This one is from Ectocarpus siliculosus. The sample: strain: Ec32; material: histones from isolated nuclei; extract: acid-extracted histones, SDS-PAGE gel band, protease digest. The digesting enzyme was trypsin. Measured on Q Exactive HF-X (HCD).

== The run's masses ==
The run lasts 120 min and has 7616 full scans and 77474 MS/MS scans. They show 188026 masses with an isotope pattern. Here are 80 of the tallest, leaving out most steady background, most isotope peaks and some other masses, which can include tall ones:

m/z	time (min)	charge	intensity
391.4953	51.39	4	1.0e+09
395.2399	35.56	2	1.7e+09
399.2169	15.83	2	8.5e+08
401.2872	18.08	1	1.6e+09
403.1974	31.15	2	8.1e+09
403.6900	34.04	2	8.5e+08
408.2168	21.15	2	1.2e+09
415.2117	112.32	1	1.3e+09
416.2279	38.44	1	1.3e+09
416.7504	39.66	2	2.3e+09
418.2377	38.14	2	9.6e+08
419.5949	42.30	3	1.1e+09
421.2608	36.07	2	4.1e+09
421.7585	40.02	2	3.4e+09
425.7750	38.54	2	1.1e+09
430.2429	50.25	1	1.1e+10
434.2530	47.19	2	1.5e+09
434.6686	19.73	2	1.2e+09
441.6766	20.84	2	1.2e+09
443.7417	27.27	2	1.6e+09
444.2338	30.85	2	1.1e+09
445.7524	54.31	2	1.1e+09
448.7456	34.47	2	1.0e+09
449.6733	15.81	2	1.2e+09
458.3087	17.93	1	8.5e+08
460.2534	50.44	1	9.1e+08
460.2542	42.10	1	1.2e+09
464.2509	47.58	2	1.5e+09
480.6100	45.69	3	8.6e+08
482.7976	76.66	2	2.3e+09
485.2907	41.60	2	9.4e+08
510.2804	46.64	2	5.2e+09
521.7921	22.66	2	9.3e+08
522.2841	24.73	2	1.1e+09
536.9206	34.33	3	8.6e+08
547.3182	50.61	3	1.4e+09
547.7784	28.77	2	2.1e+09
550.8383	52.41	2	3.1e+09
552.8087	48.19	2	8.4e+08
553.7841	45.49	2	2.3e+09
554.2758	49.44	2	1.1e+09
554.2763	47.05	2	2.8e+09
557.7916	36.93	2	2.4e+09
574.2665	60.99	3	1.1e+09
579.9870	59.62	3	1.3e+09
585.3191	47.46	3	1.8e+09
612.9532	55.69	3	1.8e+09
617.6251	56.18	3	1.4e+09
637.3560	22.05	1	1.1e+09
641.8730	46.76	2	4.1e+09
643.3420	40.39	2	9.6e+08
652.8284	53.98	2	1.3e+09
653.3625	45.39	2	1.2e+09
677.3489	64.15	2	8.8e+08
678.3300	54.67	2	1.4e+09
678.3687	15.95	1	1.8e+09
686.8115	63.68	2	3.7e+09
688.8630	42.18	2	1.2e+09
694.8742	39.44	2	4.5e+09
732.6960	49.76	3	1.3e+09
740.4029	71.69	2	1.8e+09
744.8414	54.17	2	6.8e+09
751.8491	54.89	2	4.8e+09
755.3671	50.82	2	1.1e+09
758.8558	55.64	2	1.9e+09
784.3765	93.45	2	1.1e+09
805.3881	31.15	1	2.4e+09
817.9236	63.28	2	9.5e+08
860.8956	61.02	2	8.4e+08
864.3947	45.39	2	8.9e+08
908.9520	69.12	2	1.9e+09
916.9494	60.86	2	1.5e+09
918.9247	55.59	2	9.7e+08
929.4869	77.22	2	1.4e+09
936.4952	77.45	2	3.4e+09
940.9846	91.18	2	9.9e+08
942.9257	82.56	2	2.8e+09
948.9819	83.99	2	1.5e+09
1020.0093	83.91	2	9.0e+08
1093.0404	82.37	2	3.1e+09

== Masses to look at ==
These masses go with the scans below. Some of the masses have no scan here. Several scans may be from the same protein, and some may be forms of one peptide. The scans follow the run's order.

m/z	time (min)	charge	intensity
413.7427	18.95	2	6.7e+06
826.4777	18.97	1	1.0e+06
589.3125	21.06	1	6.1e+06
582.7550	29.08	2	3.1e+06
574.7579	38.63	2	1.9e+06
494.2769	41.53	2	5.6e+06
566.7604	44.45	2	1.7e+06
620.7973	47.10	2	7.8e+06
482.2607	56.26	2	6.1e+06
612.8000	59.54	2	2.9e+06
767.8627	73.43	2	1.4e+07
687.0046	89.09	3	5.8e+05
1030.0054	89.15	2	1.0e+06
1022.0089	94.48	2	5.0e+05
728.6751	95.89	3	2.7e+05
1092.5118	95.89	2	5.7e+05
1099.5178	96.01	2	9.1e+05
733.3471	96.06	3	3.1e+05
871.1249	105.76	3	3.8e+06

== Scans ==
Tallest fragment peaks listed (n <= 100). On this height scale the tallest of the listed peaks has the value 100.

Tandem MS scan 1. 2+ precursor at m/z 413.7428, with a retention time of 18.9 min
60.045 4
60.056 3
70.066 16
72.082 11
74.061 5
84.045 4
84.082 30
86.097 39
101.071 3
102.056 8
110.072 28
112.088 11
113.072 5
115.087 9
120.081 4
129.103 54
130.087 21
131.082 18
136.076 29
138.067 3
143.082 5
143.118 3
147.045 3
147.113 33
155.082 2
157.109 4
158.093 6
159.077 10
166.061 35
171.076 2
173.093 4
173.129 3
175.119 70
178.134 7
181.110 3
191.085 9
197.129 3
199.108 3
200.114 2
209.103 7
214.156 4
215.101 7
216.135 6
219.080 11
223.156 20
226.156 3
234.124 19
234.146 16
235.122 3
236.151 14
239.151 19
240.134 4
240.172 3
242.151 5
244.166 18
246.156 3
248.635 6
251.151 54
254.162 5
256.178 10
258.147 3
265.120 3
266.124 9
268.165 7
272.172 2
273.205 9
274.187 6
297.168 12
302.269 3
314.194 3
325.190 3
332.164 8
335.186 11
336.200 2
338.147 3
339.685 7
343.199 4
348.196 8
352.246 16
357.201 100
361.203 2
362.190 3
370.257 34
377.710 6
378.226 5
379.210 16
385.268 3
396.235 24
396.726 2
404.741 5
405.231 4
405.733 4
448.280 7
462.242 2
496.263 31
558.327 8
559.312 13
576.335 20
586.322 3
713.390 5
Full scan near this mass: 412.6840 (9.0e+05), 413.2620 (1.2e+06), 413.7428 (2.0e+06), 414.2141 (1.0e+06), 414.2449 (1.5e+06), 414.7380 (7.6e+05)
Ranked matches:
1) LHQLTSK (99%)
Source protein: Proteasome subunit beta (Esi_0347_0034, D7FYM7)
Peaks accounted for: 357.201: y6++, 129.103: y1-H2O+, 251.151: b2+, 86.097: Imm-L/I, 147.113: y1+, 84.082: Imm-K-NH3, 110.072: Imm-H, 130.087: y1-NH3+, 576.335: y5+, 223.156: a2+, 379.210: b3+, 234.146: y2+, 559.312: y5-NH3+, 348.196: y6-H2O++, 558.327: y5-H2O+, 448.280: y4+, 216.135: y2-H2O+, 74.061: Imm-T, 713.390: y6+, 404.741: precursor-H2O++, 84.045: Imm-Q-NH3, 343.199: internal QLT, 405.231: precursor-NH3++, 60.045: Imm-S, 101.071: Imm-Q, 325.190: internal QLT-H2O

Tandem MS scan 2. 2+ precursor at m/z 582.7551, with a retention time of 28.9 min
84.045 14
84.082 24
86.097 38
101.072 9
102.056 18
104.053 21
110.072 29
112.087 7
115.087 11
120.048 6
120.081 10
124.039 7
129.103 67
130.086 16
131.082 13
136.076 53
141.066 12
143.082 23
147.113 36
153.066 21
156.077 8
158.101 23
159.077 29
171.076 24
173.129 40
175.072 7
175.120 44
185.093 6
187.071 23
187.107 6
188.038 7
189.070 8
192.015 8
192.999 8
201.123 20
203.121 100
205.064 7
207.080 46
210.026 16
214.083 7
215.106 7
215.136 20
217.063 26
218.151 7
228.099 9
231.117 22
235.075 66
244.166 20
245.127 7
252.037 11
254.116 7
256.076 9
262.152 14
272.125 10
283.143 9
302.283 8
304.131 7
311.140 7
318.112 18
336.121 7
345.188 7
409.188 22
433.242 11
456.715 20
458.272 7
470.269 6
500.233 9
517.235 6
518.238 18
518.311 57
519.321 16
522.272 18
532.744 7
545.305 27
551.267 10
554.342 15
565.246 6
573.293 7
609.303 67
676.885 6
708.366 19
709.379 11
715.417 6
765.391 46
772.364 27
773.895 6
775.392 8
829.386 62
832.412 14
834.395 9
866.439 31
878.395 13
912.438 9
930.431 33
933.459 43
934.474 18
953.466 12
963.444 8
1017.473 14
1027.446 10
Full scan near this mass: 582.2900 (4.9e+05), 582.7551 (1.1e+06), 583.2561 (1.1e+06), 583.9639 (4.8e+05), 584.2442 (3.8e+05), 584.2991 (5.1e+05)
Ranked matches:
1) M(+15.99)STGYSIM(+15.99)SR (99%)
Source protein: Proteasome subunit beta (Esi_0347_0034, D7FYM7)
Peaks accounted for: 609.303: y5+, 235.075: b2+, 829.386: y7+, 136.076: Imm-Y, 207.080: a2+, 765.391: y7-CH4SO+, 175.120: y1+, 86.097: Imm-L/I, 930.431: y8+, 866.439: y8-CH4SO+, 772.364: y6+, 545.305: y5-CH4SO+, 217.063: b2-H2O+, 171.076: b2-CH4SO+, 409.188: y3+, 104.053: Imm-M, 456.715: y8-H2O++, 708.366: y6-CH4SO+, 318.112: b3-H2O+, 522.272: y4+, 1017.473: y9+, 262.152: y2+, 953.466: y9-CH4SO+, 272.125: b3-CH4SO+, 500.233: y9-H2O++, 112.087: Imm-R-NH3, 336.121: b3+, 345.188: y3-CH4SO+, 458.272: y4-CH4SO+, 245.127: y2-NH3+, 120.048: a1+

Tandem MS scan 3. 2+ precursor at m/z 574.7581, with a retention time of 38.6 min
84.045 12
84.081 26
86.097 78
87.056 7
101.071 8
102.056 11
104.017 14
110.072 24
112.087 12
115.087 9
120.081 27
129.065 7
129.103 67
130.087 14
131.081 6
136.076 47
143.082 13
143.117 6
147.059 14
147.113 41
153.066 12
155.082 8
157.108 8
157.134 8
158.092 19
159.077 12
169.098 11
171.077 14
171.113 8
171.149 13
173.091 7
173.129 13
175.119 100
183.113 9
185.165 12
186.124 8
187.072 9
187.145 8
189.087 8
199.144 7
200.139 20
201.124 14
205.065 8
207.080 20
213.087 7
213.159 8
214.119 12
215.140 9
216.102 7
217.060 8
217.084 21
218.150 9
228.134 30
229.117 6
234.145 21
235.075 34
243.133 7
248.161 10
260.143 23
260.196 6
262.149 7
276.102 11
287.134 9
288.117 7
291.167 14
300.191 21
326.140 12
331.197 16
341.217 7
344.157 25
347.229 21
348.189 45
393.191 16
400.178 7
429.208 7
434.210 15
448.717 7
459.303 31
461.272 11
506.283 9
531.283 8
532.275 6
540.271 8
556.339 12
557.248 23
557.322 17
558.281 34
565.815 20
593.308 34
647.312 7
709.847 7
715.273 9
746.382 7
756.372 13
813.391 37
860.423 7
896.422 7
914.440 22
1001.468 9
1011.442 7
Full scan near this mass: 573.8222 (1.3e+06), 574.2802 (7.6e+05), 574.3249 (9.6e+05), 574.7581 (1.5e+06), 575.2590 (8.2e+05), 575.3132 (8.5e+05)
Compared with scan 2, this peptide measures about 15.99 Da lighter. Recurring here: that scan's b2+, y1+ and y2+. Moved by the same mass: that scan's y3+ to 393.191, y5+ to 593.308, y6+ to 756.372, y7+ to 813.391, y8+ to 914.440.
Ranked matches:
1) M(+15.99)STGYSIMSR (99%)
Source protein: Proteasome subunit beta (Esi_0347_0034, D7FYM7)
Peaks accounted for: 175.119: y1+, 86.097: Imm-L/I, 136.076: Imm-Y, 813.391: y7+, 593.308: y5+, 235.075: b2+, 914.440: y8+, 207.080: a2+, 158.092: y1-NH3+, 393.191: y3+, 171.077: b2-CH4SO+, 756.372: y6+, 112.087: Imm-R-NH3, 1001.468: y9+, 157.108: y1-H2O+, 262.149: y2+, 896.422: y8-H2O+, 448.717: y8-H2O++

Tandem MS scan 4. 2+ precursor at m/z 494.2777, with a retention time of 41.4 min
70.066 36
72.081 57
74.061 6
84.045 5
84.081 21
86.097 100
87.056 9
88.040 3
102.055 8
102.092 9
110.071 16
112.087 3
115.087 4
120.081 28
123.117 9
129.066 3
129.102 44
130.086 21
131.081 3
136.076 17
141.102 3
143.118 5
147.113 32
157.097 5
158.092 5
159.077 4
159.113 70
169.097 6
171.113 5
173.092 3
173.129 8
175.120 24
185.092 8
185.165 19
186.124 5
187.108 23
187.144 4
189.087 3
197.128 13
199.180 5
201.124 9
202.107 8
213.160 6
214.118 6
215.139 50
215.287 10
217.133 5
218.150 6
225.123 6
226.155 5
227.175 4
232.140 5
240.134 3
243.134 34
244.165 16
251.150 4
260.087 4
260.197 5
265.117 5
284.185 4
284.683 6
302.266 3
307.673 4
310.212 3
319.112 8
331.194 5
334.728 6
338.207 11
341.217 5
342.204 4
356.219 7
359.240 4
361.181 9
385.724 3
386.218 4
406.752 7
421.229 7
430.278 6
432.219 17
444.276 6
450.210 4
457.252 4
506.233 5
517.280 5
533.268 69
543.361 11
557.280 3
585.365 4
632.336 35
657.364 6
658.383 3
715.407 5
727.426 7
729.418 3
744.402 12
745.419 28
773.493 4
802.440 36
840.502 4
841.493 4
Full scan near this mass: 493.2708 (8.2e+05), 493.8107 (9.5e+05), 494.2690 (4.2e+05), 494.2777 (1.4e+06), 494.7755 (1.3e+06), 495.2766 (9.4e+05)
Ranked matches:
1) ELLVTAGER (90%)
Source protein: Proteasome subunit beta (Esi_0347_0034, D7FYM7)
Peaks accounted for: 86.097: Imm-L/I, 533.268: y5+, 72.081: Imm-V, 215.139: a2+, 632.336: y6+, 243.134: b2+, 745.419: y7+, 175.120: y1+, 432.219: y4+, 338.207: b3-H2O+, 361.181: y3+, 102.055: a1+, 356.219: b3+, 74.061: Imm-T, 225.123: b2-H2O+, 84.045: Imm-E-H2O, 158.092: y1-NH3+, 112.087: Imm-R-NH3

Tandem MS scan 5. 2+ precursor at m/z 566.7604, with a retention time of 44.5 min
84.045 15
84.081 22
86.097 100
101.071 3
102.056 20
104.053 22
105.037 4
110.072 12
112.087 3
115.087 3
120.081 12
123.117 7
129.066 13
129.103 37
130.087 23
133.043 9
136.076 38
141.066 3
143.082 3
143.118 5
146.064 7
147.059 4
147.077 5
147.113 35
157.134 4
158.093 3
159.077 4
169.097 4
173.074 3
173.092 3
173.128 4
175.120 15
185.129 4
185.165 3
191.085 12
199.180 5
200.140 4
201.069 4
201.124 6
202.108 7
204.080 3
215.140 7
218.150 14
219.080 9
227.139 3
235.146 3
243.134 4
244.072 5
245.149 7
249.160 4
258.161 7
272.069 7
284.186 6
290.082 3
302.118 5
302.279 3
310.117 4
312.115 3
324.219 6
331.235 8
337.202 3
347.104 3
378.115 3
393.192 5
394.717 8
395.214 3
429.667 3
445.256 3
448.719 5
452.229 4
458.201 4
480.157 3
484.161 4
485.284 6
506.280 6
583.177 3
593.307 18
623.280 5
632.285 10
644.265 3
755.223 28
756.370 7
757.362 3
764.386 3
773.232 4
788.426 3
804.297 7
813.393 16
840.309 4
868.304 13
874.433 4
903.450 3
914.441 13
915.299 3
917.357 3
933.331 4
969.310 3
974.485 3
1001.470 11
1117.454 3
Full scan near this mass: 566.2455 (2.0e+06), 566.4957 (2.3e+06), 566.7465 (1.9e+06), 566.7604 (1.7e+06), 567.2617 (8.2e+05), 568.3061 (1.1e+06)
Relative to scan 3, this peptide measures about 16.00 Da lighter. Shared peaks include that scan's y1+, y3+, y5+, y6+, y7+, y8+ and y9+. Shifted by that mass: scan 3's b2+ to 219.080.
Ranked matches:
1) MSTGYSIMSR (99%)
Source protein: Proteasome subunit beta (Esi_0347_0034, D7FYM7)
Peaks accounted for: 86.097: Imm-L/I, 136.076: Imm-Y, 104.053: Imm-M, 593.307: y5+, 813.393: y7+, 175.120: y1+, 914.441: y8+, 191.085: a2+, 1001.470: y9+, 219.080: b2+, 756.370: y6+, 506.280: y4+, 302.118: b3-H2O+, 393.192: y3+, 448.719: y8-H2O++, 201.069: b2-H2O+, 158.093: y1-NH3+, 112.087: Imm-R-NH3

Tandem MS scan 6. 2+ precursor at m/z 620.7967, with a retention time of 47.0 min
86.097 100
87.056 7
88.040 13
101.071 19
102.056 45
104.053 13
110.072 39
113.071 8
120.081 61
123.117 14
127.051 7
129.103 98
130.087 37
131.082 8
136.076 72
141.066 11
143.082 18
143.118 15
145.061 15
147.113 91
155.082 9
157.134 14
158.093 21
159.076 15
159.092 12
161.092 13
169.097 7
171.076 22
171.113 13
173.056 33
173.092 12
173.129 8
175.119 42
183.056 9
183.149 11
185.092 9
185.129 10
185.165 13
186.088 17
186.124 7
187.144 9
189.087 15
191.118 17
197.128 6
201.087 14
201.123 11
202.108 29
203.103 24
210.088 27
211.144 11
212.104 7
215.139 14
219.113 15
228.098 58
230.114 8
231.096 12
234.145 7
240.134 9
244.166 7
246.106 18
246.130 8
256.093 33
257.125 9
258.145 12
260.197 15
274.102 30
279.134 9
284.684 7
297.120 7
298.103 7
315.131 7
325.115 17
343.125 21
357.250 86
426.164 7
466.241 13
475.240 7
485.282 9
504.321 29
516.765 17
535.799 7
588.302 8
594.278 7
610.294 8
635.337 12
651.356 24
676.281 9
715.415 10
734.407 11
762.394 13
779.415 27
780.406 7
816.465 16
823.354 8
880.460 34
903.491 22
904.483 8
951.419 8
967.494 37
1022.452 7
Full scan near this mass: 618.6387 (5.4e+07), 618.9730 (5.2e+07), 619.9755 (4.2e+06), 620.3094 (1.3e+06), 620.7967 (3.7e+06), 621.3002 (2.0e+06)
Ranked matches:
1) DGTSTQM(+15.99)FPLK (99%)
Source protein: Proteasome subunit beta (Esi_0347_0034, D7FYM7)
Peaks accounted for: 86.097: Imm-L/I, 129.103: y1-H2O+, 147.113: y1+, 357.250: y3+, 120.081: Imm-F, 967.494: y8+, 130.087: y1-NH3+, 880.460: y7+, 256.093: b3-H2O+, 173.056: b2+, 274.102: b3+, 504.321: y4+, 779.415: y6+, 651.356: y5+, 903.491: y8-CH4SO+, 343.125: b4-H2O+, 101.071: Imm-Q, 246.106: a3+, 816.465: y7-CH4SO+, 260.197: y2+, 145.061: a2+, 104.053: Imm-M, 88.040: a1+, 762.394: y6-NH3+, 715.415: y6-CH4SO+, 475.240: y8-H2O++

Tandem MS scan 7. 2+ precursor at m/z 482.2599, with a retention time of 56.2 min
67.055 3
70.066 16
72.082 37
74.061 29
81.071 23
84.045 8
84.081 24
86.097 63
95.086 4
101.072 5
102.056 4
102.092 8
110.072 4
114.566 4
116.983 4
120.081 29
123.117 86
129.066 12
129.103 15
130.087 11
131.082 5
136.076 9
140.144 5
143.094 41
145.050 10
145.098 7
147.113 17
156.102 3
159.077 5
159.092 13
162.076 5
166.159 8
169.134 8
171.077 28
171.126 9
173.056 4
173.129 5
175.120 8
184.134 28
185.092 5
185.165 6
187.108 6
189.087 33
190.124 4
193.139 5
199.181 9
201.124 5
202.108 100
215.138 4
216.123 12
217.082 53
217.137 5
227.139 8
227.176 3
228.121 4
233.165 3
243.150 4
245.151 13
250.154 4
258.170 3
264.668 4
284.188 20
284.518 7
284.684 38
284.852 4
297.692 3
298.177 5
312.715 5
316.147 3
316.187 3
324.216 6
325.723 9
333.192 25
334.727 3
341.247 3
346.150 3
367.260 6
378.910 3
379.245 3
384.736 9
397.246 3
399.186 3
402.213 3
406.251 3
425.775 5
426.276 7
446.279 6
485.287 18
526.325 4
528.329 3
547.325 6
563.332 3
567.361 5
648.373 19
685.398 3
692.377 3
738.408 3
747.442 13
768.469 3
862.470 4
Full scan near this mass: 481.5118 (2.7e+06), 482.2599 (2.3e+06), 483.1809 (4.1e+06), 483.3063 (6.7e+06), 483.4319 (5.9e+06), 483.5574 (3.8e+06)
Ranked matches:
1) TDVTTLWK (99%)
Source protein: Proteasome subunit beta (Esi_0347_0034, D7FYM7)
Peaks accounted for: 86.097: Imm-L/I, 217.082: b2+, 72.082: Imm-V, 189.087: a2+, 74.061: a1+, 333.192: y2+, 84.081: Imm-K-NH3, 648.373: y5+, 147.113: y1+, 129.103: y1-H2O+, 159.092: Imm-W, 747.442: y6+, 130.087: y1-NH3+, 547.325: y4+, 446.279: y3+, 298.177: internal TTL-H2O, 862.470: y7+, 399.186: b4-H2O+, 316.187: internal TTL

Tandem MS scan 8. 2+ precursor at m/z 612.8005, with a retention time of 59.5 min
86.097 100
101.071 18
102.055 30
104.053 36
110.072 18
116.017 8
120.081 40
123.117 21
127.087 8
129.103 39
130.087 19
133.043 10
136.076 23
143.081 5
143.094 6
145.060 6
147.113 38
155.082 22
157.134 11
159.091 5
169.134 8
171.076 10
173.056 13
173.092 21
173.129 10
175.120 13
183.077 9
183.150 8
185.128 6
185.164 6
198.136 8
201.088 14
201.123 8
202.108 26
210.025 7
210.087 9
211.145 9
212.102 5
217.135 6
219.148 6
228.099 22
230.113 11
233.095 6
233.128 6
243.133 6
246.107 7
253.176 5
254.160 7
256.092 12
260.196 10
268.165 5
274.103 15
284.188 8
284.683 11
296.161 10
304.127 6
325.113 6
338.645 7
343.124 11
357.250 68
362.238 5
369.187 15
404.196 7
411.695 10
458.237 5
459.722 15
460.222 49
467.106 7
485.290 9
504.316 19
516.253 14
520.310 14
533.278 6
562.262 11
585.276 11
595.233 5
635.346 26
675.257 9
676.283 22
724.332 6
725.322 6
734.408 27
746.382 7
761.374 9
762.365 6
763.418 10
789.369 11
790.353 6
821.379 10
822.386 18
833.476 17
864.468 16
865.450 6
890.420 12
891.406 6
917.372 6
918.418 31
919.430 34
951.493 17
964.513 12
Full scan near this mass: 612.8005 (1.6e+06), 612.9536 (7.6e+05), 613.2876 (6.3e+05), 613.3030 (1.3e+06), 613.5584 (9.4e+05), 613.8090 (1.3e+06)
Against scan 6, the neutral mass is about 15.99 Da lighter. Shared peaks include that scan's b2+, b3+, y1+, y2+, y3+ and y4+. Moved by the same mass: that scan's y6+ to 763.418, y7+ to 864.468, y8+ to 951.493.
Ranked matches:
1) DGTSTQMFPLK (99%)
Source protein: Proteasome subunit beta (Esi_0347_0034, D7FYM7)
Peaks accounted for: 86.097: Imm-L/I, 357.250: y3+, 120.081: Imm-F, 129.103: y1-H2O+, 147.113: y1+, 104.053: Imm-M, 504.316: y4+, 130.087: y1-NH3+, 101.071: Imm-Q, 951.493: y8+, 864.468: y7+, 274.103: b3+, 173.056: b2+, 256.092: b3-H2O+, 343.124: b4-H2O+, 763.418: y6+, 260.196: y2+, 246.107: a3+, 746.382: y6-NH3+, 145.060: a2+

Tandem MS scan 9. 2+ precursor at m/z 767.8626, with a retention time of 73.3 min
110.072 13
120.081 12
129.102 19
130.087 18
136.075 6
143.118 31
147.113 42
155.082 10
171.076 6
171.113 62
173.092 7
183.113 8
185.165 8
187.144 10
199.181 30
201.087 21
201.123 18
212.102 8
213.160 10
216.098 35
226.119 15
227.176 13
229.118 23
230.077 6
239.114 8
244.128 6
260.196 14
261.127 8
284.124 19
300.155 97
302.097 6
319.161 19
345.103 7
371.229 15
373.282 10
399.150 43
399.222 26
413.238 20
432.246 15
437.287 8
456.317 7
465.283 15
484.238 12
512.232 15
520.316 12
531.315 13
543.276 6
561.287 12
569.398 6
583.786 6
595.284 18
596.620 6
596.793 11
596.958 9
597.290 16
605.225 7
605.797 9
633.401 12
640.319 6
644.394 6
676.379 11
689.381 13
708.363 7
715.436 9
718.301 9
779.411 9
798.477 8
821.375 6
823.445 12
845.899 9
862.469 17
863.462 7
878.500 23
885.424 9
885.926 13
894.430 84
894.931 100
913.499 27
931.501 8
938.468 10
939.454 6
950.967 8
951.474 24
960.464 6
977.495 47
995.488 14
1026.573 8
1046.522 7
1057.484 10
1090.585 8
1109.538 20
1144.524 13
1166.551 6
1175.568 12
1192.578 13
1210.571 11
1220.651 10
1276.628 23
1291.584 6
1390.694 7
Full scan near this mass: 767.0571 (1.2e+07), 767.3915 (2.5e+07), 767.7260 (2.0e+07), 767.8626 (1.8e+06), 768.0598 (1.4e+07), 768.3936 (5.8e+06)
Ranked matches:
1) GSVFSYDAIGSFER (90%)
Source protein: Proteasome subunit beta (Esi_0347_0034, D7FYM7)
Peaks accounted for: 894.430: y8+, 595.284: y5+, 226.119: b3-H2O+, 1144.524: y10+, 120.081: Imm-F, 1057.484: y9+, 779.411: y7+, 708.363: y6+, 1291.584: y11+, 244.128: b3+, 136.075: Imm-Y

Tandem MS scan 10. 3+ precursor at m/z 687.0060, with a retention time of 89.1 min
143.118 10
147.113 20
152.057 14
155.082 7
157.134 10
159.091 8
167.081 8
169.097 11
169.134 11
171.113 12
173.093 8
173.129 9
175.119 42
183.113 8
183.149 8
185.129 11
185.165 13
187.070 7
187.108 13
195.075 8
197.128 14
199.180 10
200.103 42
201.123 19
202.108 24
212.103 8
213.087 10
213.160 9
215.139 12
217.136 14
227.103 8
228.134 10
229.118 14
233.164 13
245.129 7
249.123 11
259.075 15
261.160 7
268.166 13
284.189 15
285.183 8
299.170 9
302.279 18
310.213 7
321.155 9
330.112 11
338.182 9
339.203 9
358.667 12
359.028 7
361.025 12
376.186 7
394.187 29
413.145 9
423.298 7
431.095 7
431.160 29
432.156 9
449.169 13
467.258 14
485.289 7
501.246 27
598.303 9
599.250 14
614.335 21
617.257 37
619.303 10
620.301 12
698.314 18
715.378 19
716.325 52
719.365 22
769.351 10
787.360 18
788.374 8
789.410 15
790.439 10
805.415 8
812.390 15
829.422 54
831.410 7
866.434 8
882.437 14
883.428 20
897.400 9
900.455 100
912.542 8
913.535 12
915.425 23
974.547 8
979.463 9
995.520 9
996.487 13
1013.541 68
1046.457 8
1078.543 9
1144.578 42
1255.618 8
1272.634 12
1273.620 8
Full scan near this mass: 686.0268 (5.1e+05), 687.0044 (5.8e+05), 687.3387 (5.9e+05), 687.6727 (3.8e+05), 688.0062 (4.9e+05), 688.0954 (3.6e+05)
Ranked matches:
1) EM(+15.99)ATPAVAQMLANTLYYR (99%)
Source protein: Proteasome subunit beta (Esi_0347_0034, D7FYM7)
Peaks accounted for: 900.455: y7+, 1013.541: y8+, 829.422: y6+, 716.325: b7+, 175.119: y1+, 200.103: internal AQ, 1144.578: y9+, 617.257: b6+, 431.160: b4-H2O+, 501.246: y3+, 915.425: b9+, 614.335: y4+, 883.428: y7-NH3+, 715.378: y5+, 787.360: b8+, 698.314: b7-H2O+, 812.390: y6-NH3+, 259.075: b2-H2O+, 599.250: b6-H2O+, 467.258: internal PAVAQ, 217.136: internal ML-CO, 197.128: internal TL-H2O, 882.437: y7-H2O+, 268.166: internal PAV, 449.169: b4+, 1272.634: y10+, 171.113: internal AV, 215.139: internal TL, 330.112: b3-H2O+, 169.097: internal PA, 185.129: internal LA, 157.134: internal LA-CO, 143.118: internal AV-CO, 213.087: b2-CH4SO+, 769.351: b8-H2O+, 321.155: y2-NH3+, 338.182: y2+, 995.520: y8-H2O+, 339.203: internal PAVA, 897.400: b9-H2O+, 299.170: internal VAQ, 598.303: internal PAVAQM, 1255.618: y10-NH3+, 173.093: internal AT, 1046.457: b10+, 245.129: internal ML, 155.082: internal AT-H2O

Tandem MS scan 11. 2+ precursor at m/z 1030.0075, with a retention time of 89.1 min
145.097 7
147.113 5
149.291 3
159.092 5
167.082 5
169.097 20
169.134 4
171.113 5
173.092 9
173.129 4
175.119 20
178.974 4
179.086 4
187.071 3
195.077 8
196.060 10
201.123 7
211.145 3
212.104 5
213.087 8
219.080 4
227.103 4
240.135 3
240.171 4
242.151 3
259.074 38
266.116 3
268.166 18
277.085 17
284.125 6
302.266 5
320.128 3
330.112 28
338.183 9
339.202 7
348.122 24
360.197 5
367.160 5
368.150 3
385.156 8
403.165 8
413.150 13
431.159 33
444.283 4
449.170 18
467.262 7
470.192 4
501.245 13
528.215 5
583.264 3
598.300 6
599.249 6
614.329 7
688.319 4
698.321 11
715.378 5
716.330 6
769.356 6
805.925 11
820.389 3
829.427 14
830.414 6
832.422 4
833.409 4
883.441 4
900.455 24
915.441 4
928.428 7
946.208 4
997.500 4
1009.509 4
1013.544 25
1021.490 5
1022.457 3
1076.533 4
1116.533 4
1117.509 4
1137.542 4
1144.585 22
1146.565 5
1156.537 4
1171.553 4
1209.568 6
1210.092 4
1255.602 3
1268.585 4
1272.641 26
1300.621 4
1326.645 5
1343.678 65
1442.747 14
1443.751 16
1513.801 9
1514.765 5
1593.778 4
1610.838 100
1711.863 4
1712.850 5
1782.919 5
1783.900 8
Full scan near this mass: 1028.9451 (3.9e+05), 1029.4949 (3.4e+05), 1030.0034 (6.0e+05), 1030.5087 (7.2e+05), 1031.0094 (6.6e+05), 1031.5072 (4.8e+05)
Same neutral mass as scan 10, at another charge and at about the same time. Recurring here: scan 10's y3+, y4+, y5+, y6+, y7+, y8+, y9+ and y10+.
Ranked matches:
1) EM(+15.99)ATPAVAQMLANTLYYR (99%)
Source protein: Proteasome subunit beta (Esi_0347_0034, D7FYM7)
Peaks accounted for: 1610.838: y14+, 1343.678: y11+, 259.074: b2-H2O+, 431.159: b4-H2O+, 330.112: b3-H2O+, 1272.641: y10+, 1013.544: y8+, 900.455: y7+, 348.122: b3+, 1144.585: y9+, 175.119: y1+, 169.097: internal PA, 268.166: internal PAV, 449.170: b4+, 277.085: b2+, 1443.751: y12+ iso1, 1442.747: y12+, 829.427: y6+, 501.245: y3+, 698.321: b7-H2O+, 805.925: y14++, 173.092: internal AT, 338.183: y2+, 213.087: b2-CH4SO+, 467.262: internal PAVAQ, 339.202: internal PAVA, 145.097: internal AT-CO, 614.329: y4+, 716.330: b7+, 598.300: internal PAVAQM, 284.125: b3-CH4SO+, 769.356: b8-H2O+, 599.249: b6-H2O+, 528.215: b5-H2O+, 1782.919: y16+, 715.378: y5+, 1326.645: y11-NH3+, 1021.490: precursor-NH3++, 171.113: internal AV, 219.080: internal M(+15.99)A, 883.441: y7-NH3+, 320.128: a3+, 242.151: internal AVA, 1255.602: y10-NH3+

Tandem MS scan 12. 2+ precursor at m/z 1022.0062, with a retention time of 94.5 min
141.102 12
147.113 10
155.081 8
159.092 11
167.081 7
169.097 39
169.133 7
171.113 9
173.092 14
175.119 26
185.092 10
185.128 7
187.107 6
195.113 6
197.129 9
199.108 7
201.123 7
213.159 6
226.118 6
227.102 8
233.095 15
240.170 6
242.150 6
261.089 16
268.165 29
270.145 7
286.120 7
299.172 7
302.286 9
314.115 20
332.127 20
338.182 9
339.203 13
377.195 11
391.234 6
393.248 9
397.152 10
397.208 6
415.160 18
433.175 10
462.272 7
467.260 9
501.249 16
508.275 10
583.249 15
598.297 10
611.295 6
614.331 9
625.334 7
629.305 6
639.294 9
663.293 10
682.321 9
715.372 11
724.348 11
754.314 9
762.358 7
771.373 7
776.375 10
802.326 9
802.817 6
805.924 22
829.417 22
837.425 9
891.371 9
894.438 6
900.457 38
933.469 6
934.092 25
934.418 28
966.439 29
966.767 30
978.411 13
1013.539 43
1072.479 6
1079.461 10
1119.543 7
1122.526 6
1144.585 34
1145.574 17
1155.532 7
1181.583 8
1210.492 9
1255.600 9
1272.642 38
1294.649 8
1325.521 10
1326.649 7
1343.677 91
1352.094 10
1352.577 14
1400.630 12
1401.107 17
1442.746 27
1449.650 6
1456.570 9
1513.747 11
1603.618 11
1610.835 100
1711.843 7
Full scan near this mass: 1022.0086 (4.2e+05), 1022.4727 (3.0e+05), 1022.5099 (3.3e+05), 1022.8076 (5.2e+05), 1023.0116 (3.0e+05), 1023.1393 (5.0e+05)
Relative to scan 10, the neutral mass is about 16.00 Da lighter. The peaks in common include scan 10's y3+, y4+, y5+, y6+, y7+, y8+, y9+ and y10+. Shifted by that mass: that scan's b4+ to 433.175, b8+ to 771.373.
Ranked matches:
1) EMATPAVAQMLANTLYYR (99%)
Source protein: Proteasome subunit beta (Esi_0347_0034, D7FYM7)
Peaks accounted for: 1610.835: y14+, 1343.677: y11+, 1013.539: y8+, 169.097: internal PA, 900.457: y7+, 1272.642: y10+, 1144.585: y9+, 268.165: internal PAV, 1442.746: y12+, 175.119: y1+, 829.417: y6+, 805.924: y14++, 314.115: b3-H2O+, 332.127: b3+, 415.160: b4-H2O+, 501.249: y3+, 261.089: b2+, 233.095: a2+, 583.249: b6-H2O+, 173.092: internal AT, 339.203: internal PAVA, 141.102: internal PA-CO, 715.372: y5+, 433.175: b4+, 338.182: y2+, 682.321: b7-H2O+, 171.113: internal AV, 1255.600: y10-NH3+, 614.331: y4+, 467.260: internal PAVAQ, 155.081: internal AT-H2O, 270.145: internal ATP, 185.128: internal LA, 299.172: internal VAQ, 771.373: b8+, 1326.649: y11-NH3+, 199.108: internal TP, 242.150: internal AVA

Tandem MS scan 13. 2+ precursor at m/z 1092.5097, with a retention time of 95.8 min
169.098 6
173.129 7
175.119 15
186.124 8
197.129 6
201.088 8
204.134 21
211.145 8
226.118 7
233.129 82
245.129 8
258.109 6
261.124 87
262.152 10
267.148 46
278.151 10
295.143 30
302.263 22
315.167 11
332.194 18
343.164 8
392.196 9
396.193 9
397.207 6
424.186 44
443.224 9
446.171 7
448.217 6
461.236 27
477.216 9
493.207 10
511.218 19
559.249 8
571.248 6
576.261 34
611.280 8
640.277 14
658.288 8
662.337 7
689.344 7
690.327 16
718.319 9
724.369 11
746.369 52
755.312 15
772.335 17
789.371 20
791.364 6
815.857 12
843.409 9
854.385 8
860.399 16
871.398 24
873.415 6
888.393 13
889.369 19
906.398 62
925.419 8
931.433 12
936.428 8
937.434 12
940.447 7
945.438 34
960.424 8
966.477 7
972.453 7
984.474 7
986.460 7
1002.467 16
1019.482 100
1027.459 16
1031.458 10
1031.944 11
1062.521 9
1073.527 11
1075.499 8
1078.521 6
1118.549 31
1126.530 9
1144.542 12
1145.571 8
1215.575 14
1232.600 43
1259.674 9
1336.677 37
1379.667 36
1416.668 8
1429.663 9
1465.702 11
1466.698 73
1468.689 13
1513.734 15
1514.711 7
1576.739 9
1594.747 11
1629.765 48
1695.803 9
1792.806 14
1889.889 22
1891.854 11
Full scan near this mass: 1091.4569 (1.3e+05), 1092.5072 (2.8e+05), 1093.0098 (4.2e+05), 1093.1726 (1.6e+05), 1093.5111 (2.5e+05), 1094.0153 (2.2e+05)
Ranked matches:
1) FFPYYSFNVLC(+57.02)GLDEQGK (99%)
Source protein: Proteasome subunit beta (Esi_0347_0034, D7FYM7)
Peaks accounted for: 1019.482: y9+, 261.124: internal PY, 233.129: internal PY-CO, 1466.698: y13+, 906.398: y8+, 746.369: y7+, 1629.765: y14+, 267.148: a2+, 424.186: internal PYY, 1232.600: y11+, 1379.667: y12+, 576.261: y5+, 945.438: y16++, 1118.549: y10+, 295.143: b2+, 461.236: y4+, 1889.889: y16+, 204.134: y2+, 511.218: internal PYYS, 889.369: y8-NH3+, 332.194: y3+, 1002.467: y9-NH3+, 690.327: y12++, 1215.575: y11-NH3+, 1792.806: y15+, 888.393: y8-H2O+, 315.167: y3-NH3+, 392.196: b3+, 443.224: y4-H2O+, 718.319: b5+, 186.124: y2-H2O+, 245.129: internal FP, 658.288: internal PYYSF, 936.428: y16-H2O++, 689.344: y6+, 446.171: internal C(+57.02)GLD, 448.217: internal SFNV, 258.109: internal EQ

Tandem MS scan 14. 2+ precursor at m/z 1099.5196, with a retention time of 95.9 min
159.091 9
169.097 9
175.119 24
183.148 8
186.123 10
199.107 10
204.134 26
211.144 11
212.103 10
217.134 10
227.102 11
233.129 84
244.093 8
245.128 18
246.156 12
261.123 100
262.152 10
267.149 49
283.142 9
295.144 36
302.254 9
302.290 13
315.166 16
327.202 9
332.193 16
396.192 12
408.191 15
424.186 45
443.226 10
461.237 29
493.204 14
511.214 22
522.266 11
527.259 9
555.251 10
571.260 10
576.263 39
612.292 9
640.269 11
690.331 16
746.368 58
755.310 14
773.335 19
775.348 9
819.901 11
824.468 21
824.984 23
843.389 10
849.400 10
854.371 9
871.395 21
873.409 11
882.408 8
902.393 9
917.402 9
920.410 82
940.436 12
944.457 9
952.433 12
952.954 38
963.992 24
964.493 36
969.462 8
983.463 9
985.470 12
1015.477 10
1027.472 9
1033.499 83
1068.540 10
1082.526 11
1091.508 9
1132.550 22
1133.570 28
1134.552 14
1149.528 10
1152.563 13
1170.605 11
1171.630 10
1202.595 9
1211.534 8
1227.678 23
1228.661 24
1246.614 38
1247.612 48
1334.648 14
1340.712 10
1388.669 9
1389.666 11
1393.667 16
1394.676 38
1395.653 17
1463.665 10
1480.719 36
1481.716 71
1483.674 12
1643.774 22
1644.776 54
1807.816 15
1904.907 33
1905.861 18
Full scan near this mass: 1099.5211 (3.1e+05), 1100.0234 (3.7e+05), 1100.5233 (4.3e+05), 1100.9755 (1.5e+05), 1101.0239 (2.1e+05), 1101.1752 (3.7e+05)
Relative to scan 13, this peptide measures about 14.02 Da heavier. Shared peaks include that scan's b2+, y2+, y3+, y4+, y5+ and y7+. Moved by the same mass: that scan's y8+ to 920.410, y9+ to 1033.499, y10+ to 1132.550, y11+ to 1246.614, y12+ to 1393.667.
Ranked matches:
1) FFPYYSFNVLC(+71.04)GLDEQGK (90%)
Source protein: Proteasome subunit beta (Esi_0347_0034, D7FYM7)
Peaks accounted for: 1033.499: y9+, 920.410: y8+, 746.368: y7+, 267.149: a2+, 1247.612: y11+ iso1, 424.186: internal PYY, 576.263: y5+, 1246.614: y11+, 295.144: b2+, 1480.719: y13+, 461.237: y4+, 204.134: y2+, 1132.550: y10+, 1643.774: y14+, 332.193: y3+, 1393.667: y12+, 315.166: y3-NH3+, 408.191: internal FPY, 952.433: b7+, 1015.477: y9-H2O+, 555.251: b4+, 443.226: y4-H2O+, 1463.665: y13-NH3+, 571.260: internal FPYY, 186.123: y2-H2O+, 327.202: internal NVL, 902.393: y8-H2O+

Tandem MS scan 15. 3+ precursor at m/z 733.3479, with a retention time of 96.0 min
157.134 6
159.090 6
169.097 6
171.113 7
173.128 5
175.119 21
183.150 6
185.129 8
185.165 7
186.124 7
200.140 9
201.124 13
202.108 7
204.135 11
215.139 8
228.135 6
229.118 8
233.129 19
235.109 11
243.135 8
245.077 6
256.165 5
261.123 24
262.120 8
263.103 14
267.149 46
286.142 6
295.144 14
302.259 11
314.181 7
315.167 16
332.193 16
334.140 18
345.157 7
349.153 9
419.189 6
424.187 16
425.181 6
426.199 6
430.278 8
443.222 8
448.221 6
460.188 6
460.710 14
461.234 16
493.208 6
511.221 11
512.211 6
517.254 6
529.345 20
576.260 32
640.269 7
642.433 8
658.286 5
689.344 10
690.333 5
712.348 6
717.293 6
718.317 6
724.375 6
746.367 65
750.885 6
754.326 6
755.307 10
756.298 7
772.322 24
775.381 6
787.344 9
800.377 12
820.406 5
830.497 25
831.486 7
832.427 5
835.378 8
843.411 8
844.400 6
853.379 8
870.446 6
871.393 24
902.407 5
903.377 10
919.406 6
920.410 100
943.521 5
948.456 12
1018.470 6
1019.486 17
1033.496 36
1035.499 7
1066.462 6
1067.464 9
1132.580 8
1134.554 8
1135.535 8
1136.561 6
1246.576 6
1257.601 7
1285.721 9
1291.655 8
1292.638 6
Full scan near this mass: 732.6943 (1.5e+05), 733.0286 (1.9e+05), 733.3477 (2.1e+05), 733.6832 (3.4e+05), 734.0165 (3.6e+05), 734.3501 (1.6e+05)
Same neutral mass as scan 14, at another charge and at about the same time. Shared peaks include that scan's b2+, y2+, y3+, y4+, y5+, y7+, y8+ and y9+.
Ranked matches:
1) FFPYYSFNVLC(+71.04)GLDEQGK (90%)
Source protein: Proteasome subunit beta (Esi_0347_0034, D7FYM7)
Peaks accounted for: 920.410: y8+, 746.367: y7+, 267.149: a2+, 1033.496: y9+, 576.260: y5+, 461.234: y4+, 315.167: y3-NH3+, 424.187: internal PYY, 332.193: y3+, 460.710: y8++, 295.144: b2+, 511.221: internal PYYS, 204.135: y2+, 689.344: y6+, 903.377: y8-NH3+, 787.344: b6-H2O+, 349.153: internal SFN, 1132.580: y10+, 443.222: y4-H2O+, 345.157: internal LC(+71.04)G, 314.181: y3-H2O+, 186.124: y2-H2O+, 448.221: internal SFNV, 1066.462: b8+, 460.188: internal C(+71.04)GLD, 512.211: internal YSFN, 517.254: y9++, 718.317: b5+, 286.142: internal GLD, 902.407: y8-H2O+, 658.286: internal PYYSF

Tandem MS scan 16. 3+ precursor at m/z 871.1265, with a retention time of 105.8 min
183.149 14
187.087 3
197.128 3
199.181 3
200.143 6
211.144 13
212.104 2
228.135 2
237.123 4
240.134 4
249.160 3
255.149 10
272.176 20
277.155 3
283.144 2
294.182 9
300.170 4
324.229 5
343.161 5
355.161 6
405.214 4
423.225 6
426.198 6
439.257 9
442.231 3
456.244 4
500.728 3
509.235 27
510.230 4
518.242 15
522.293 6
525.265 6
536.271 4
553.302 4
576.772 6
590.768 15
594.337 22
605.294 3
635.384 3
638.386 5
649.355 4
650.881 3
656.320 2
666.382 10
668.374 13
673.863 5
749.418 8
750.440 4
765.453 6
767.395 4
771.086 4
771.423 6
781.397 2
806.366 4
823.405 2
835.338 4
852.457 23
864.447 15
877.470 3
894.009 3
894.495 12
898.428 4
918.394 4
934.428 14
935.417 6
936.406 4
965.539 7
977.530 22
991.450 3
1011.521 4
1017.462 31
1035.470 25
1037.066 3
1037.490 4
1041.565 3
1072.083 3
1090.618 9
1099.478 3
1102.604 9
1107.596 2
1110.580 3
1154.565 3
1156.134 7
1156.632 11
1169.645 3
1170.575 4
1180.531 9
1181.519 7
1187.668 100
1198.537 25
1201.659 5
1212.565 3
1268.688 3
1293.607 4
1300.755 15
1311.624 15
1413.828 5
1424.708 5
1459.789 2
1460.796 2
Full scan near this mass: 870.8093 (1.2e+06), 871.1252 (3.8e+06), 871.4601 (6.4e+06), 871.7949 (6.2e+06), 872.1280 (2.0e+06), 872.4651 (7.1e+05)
Ranked matches:
1) VPYSASGSGQTYIIPLLDNLVEFK (99%)
Source protein: Proteasome subunit beta (Esi_0347_0034, D7FYM7)
Peaks accounted for: 1187.668: y10+, 1017.462: b11-H2O+, 1198.537: b12+, 1035.470: b11+, 594.337: y10++, 977.530: y8+, 1311.624: b13+, 1300.755: y11+, 864.447: y7+, 183.149: internal IP-CO, 934.428: b10+, 211.144: internal IP, 894.495: y15-H2O++, 666.382: internal PLLDNL, 1090.618: y9+, 439.257: internal PLLD, 1180.531: b12-H2O+, 294.182: y2+, 749.418: y6+, 1181.519: b12-NH3+, 522.293: y4+, 423.225: y3+, 343.161: internal LDN, 1413.828: y12+, 324.229: internal IIP, 1424.708: b14+, 456.244: internal LLDN, 1293.607: b13-H2O+, 553.302: internal PLLDN, 405.214: y3-H2O+, 806.366: b9+, 650.881: y11++, 197.128: b2+, 605.294: b6+, 635.384: y5+, 442.231: internal DNLV, 277.155: y2-NH3+, 228.135: internal NL
Probably co-isolated: WLPAADAVLEMIVVHLPSPPQAQK, charge 3, m/z 870.81; its peaks: 300.170: b2+, 668.374: y6+, 852.457: y8+, 965.539: y9+, 1102.604: y10+

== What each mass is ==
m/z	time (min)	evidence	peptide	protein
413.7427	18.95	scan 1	LHQLTSK	Proteasome subunit beta (D7FYM7)
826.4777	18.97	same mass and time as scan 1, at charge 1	LHQLTSK	Proteasome subunit beta (D7FYM7)
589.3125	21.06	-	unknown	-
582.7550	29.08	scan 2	M(+15.99)STGYSIM(+15.99)SR	Proteasome subunit beta (D7FYM7)
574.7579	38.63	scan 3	M(+15.99)STGYSIMSR	Proteasome subunit beta (D7FYM7)
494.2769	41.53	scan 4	ELLVTAGER	Proteasome subunit beta (D7FYM7)
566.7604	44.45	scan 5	MSTGYSIMSR	Proteasome subunit beta (D7FYM7)
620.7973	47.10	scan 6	DGTSTQM(+15.99)FPLK	Proteasome subunit beta (D7FYM7)
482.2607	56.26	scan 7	TDVTTLWK	Proteasome subunit beta (D7FYM7)
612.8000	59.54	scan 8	DGTSTQMFPLK	Proteasome subunit beta (D7FYM7)
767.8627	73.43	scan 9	GSVFSYDAIGSFER	Proteasome subunit beta (D7FYM7)
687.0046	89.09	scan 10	EM(+15.99)ATPAVAQMLANTLYYR	Proteasome subunit beta (D7FYM7)
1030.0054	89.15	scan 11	EM(+15.99)ATPAVAQMLANTLYYR	Proteasome subunit beta (D7FYM7)
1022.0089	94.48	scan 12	EMATPAVAQMLANTLYYR	Proteasome subunit beta (D7FYM7)
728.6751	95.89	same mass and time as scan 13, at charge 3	FFPYYSFNVLC(+57.02)GLDEQGK	Proteasome subunit beta (D7FYM7)
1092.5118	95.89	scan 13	FFPYYSFNVLC(+57.02)GLDEQGK	Proteasome subunit beta (D7FYM7)
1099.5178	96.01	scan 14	FFPYYSFNVLC(+71.04)GLDEQGK	Proteasome subunit beta (D7FYM7)
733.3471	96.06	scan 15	FFPYYSFNVLC(+71.04)GLDEQGK	Proteasome subunit beta (D7FYM7)
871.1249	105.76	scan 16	VPYSASGSGQTYIIPLLDNLVEFK	Proteasome subunit beta (D7FYM7)

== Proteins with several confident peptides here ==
- Scans 1, 2, 3, 4, 5, 6, 7, 8, 9, 10, 11, 12, 13, 14, 15 and 16: 9 peptides of Proteasome subunit beta (Esi_0347_0034, D7FYM7). These scans cover residues 68-77, 82-88, 98-105, 121-138, 140-195, 215-223 and 239-249 of its 251 residues.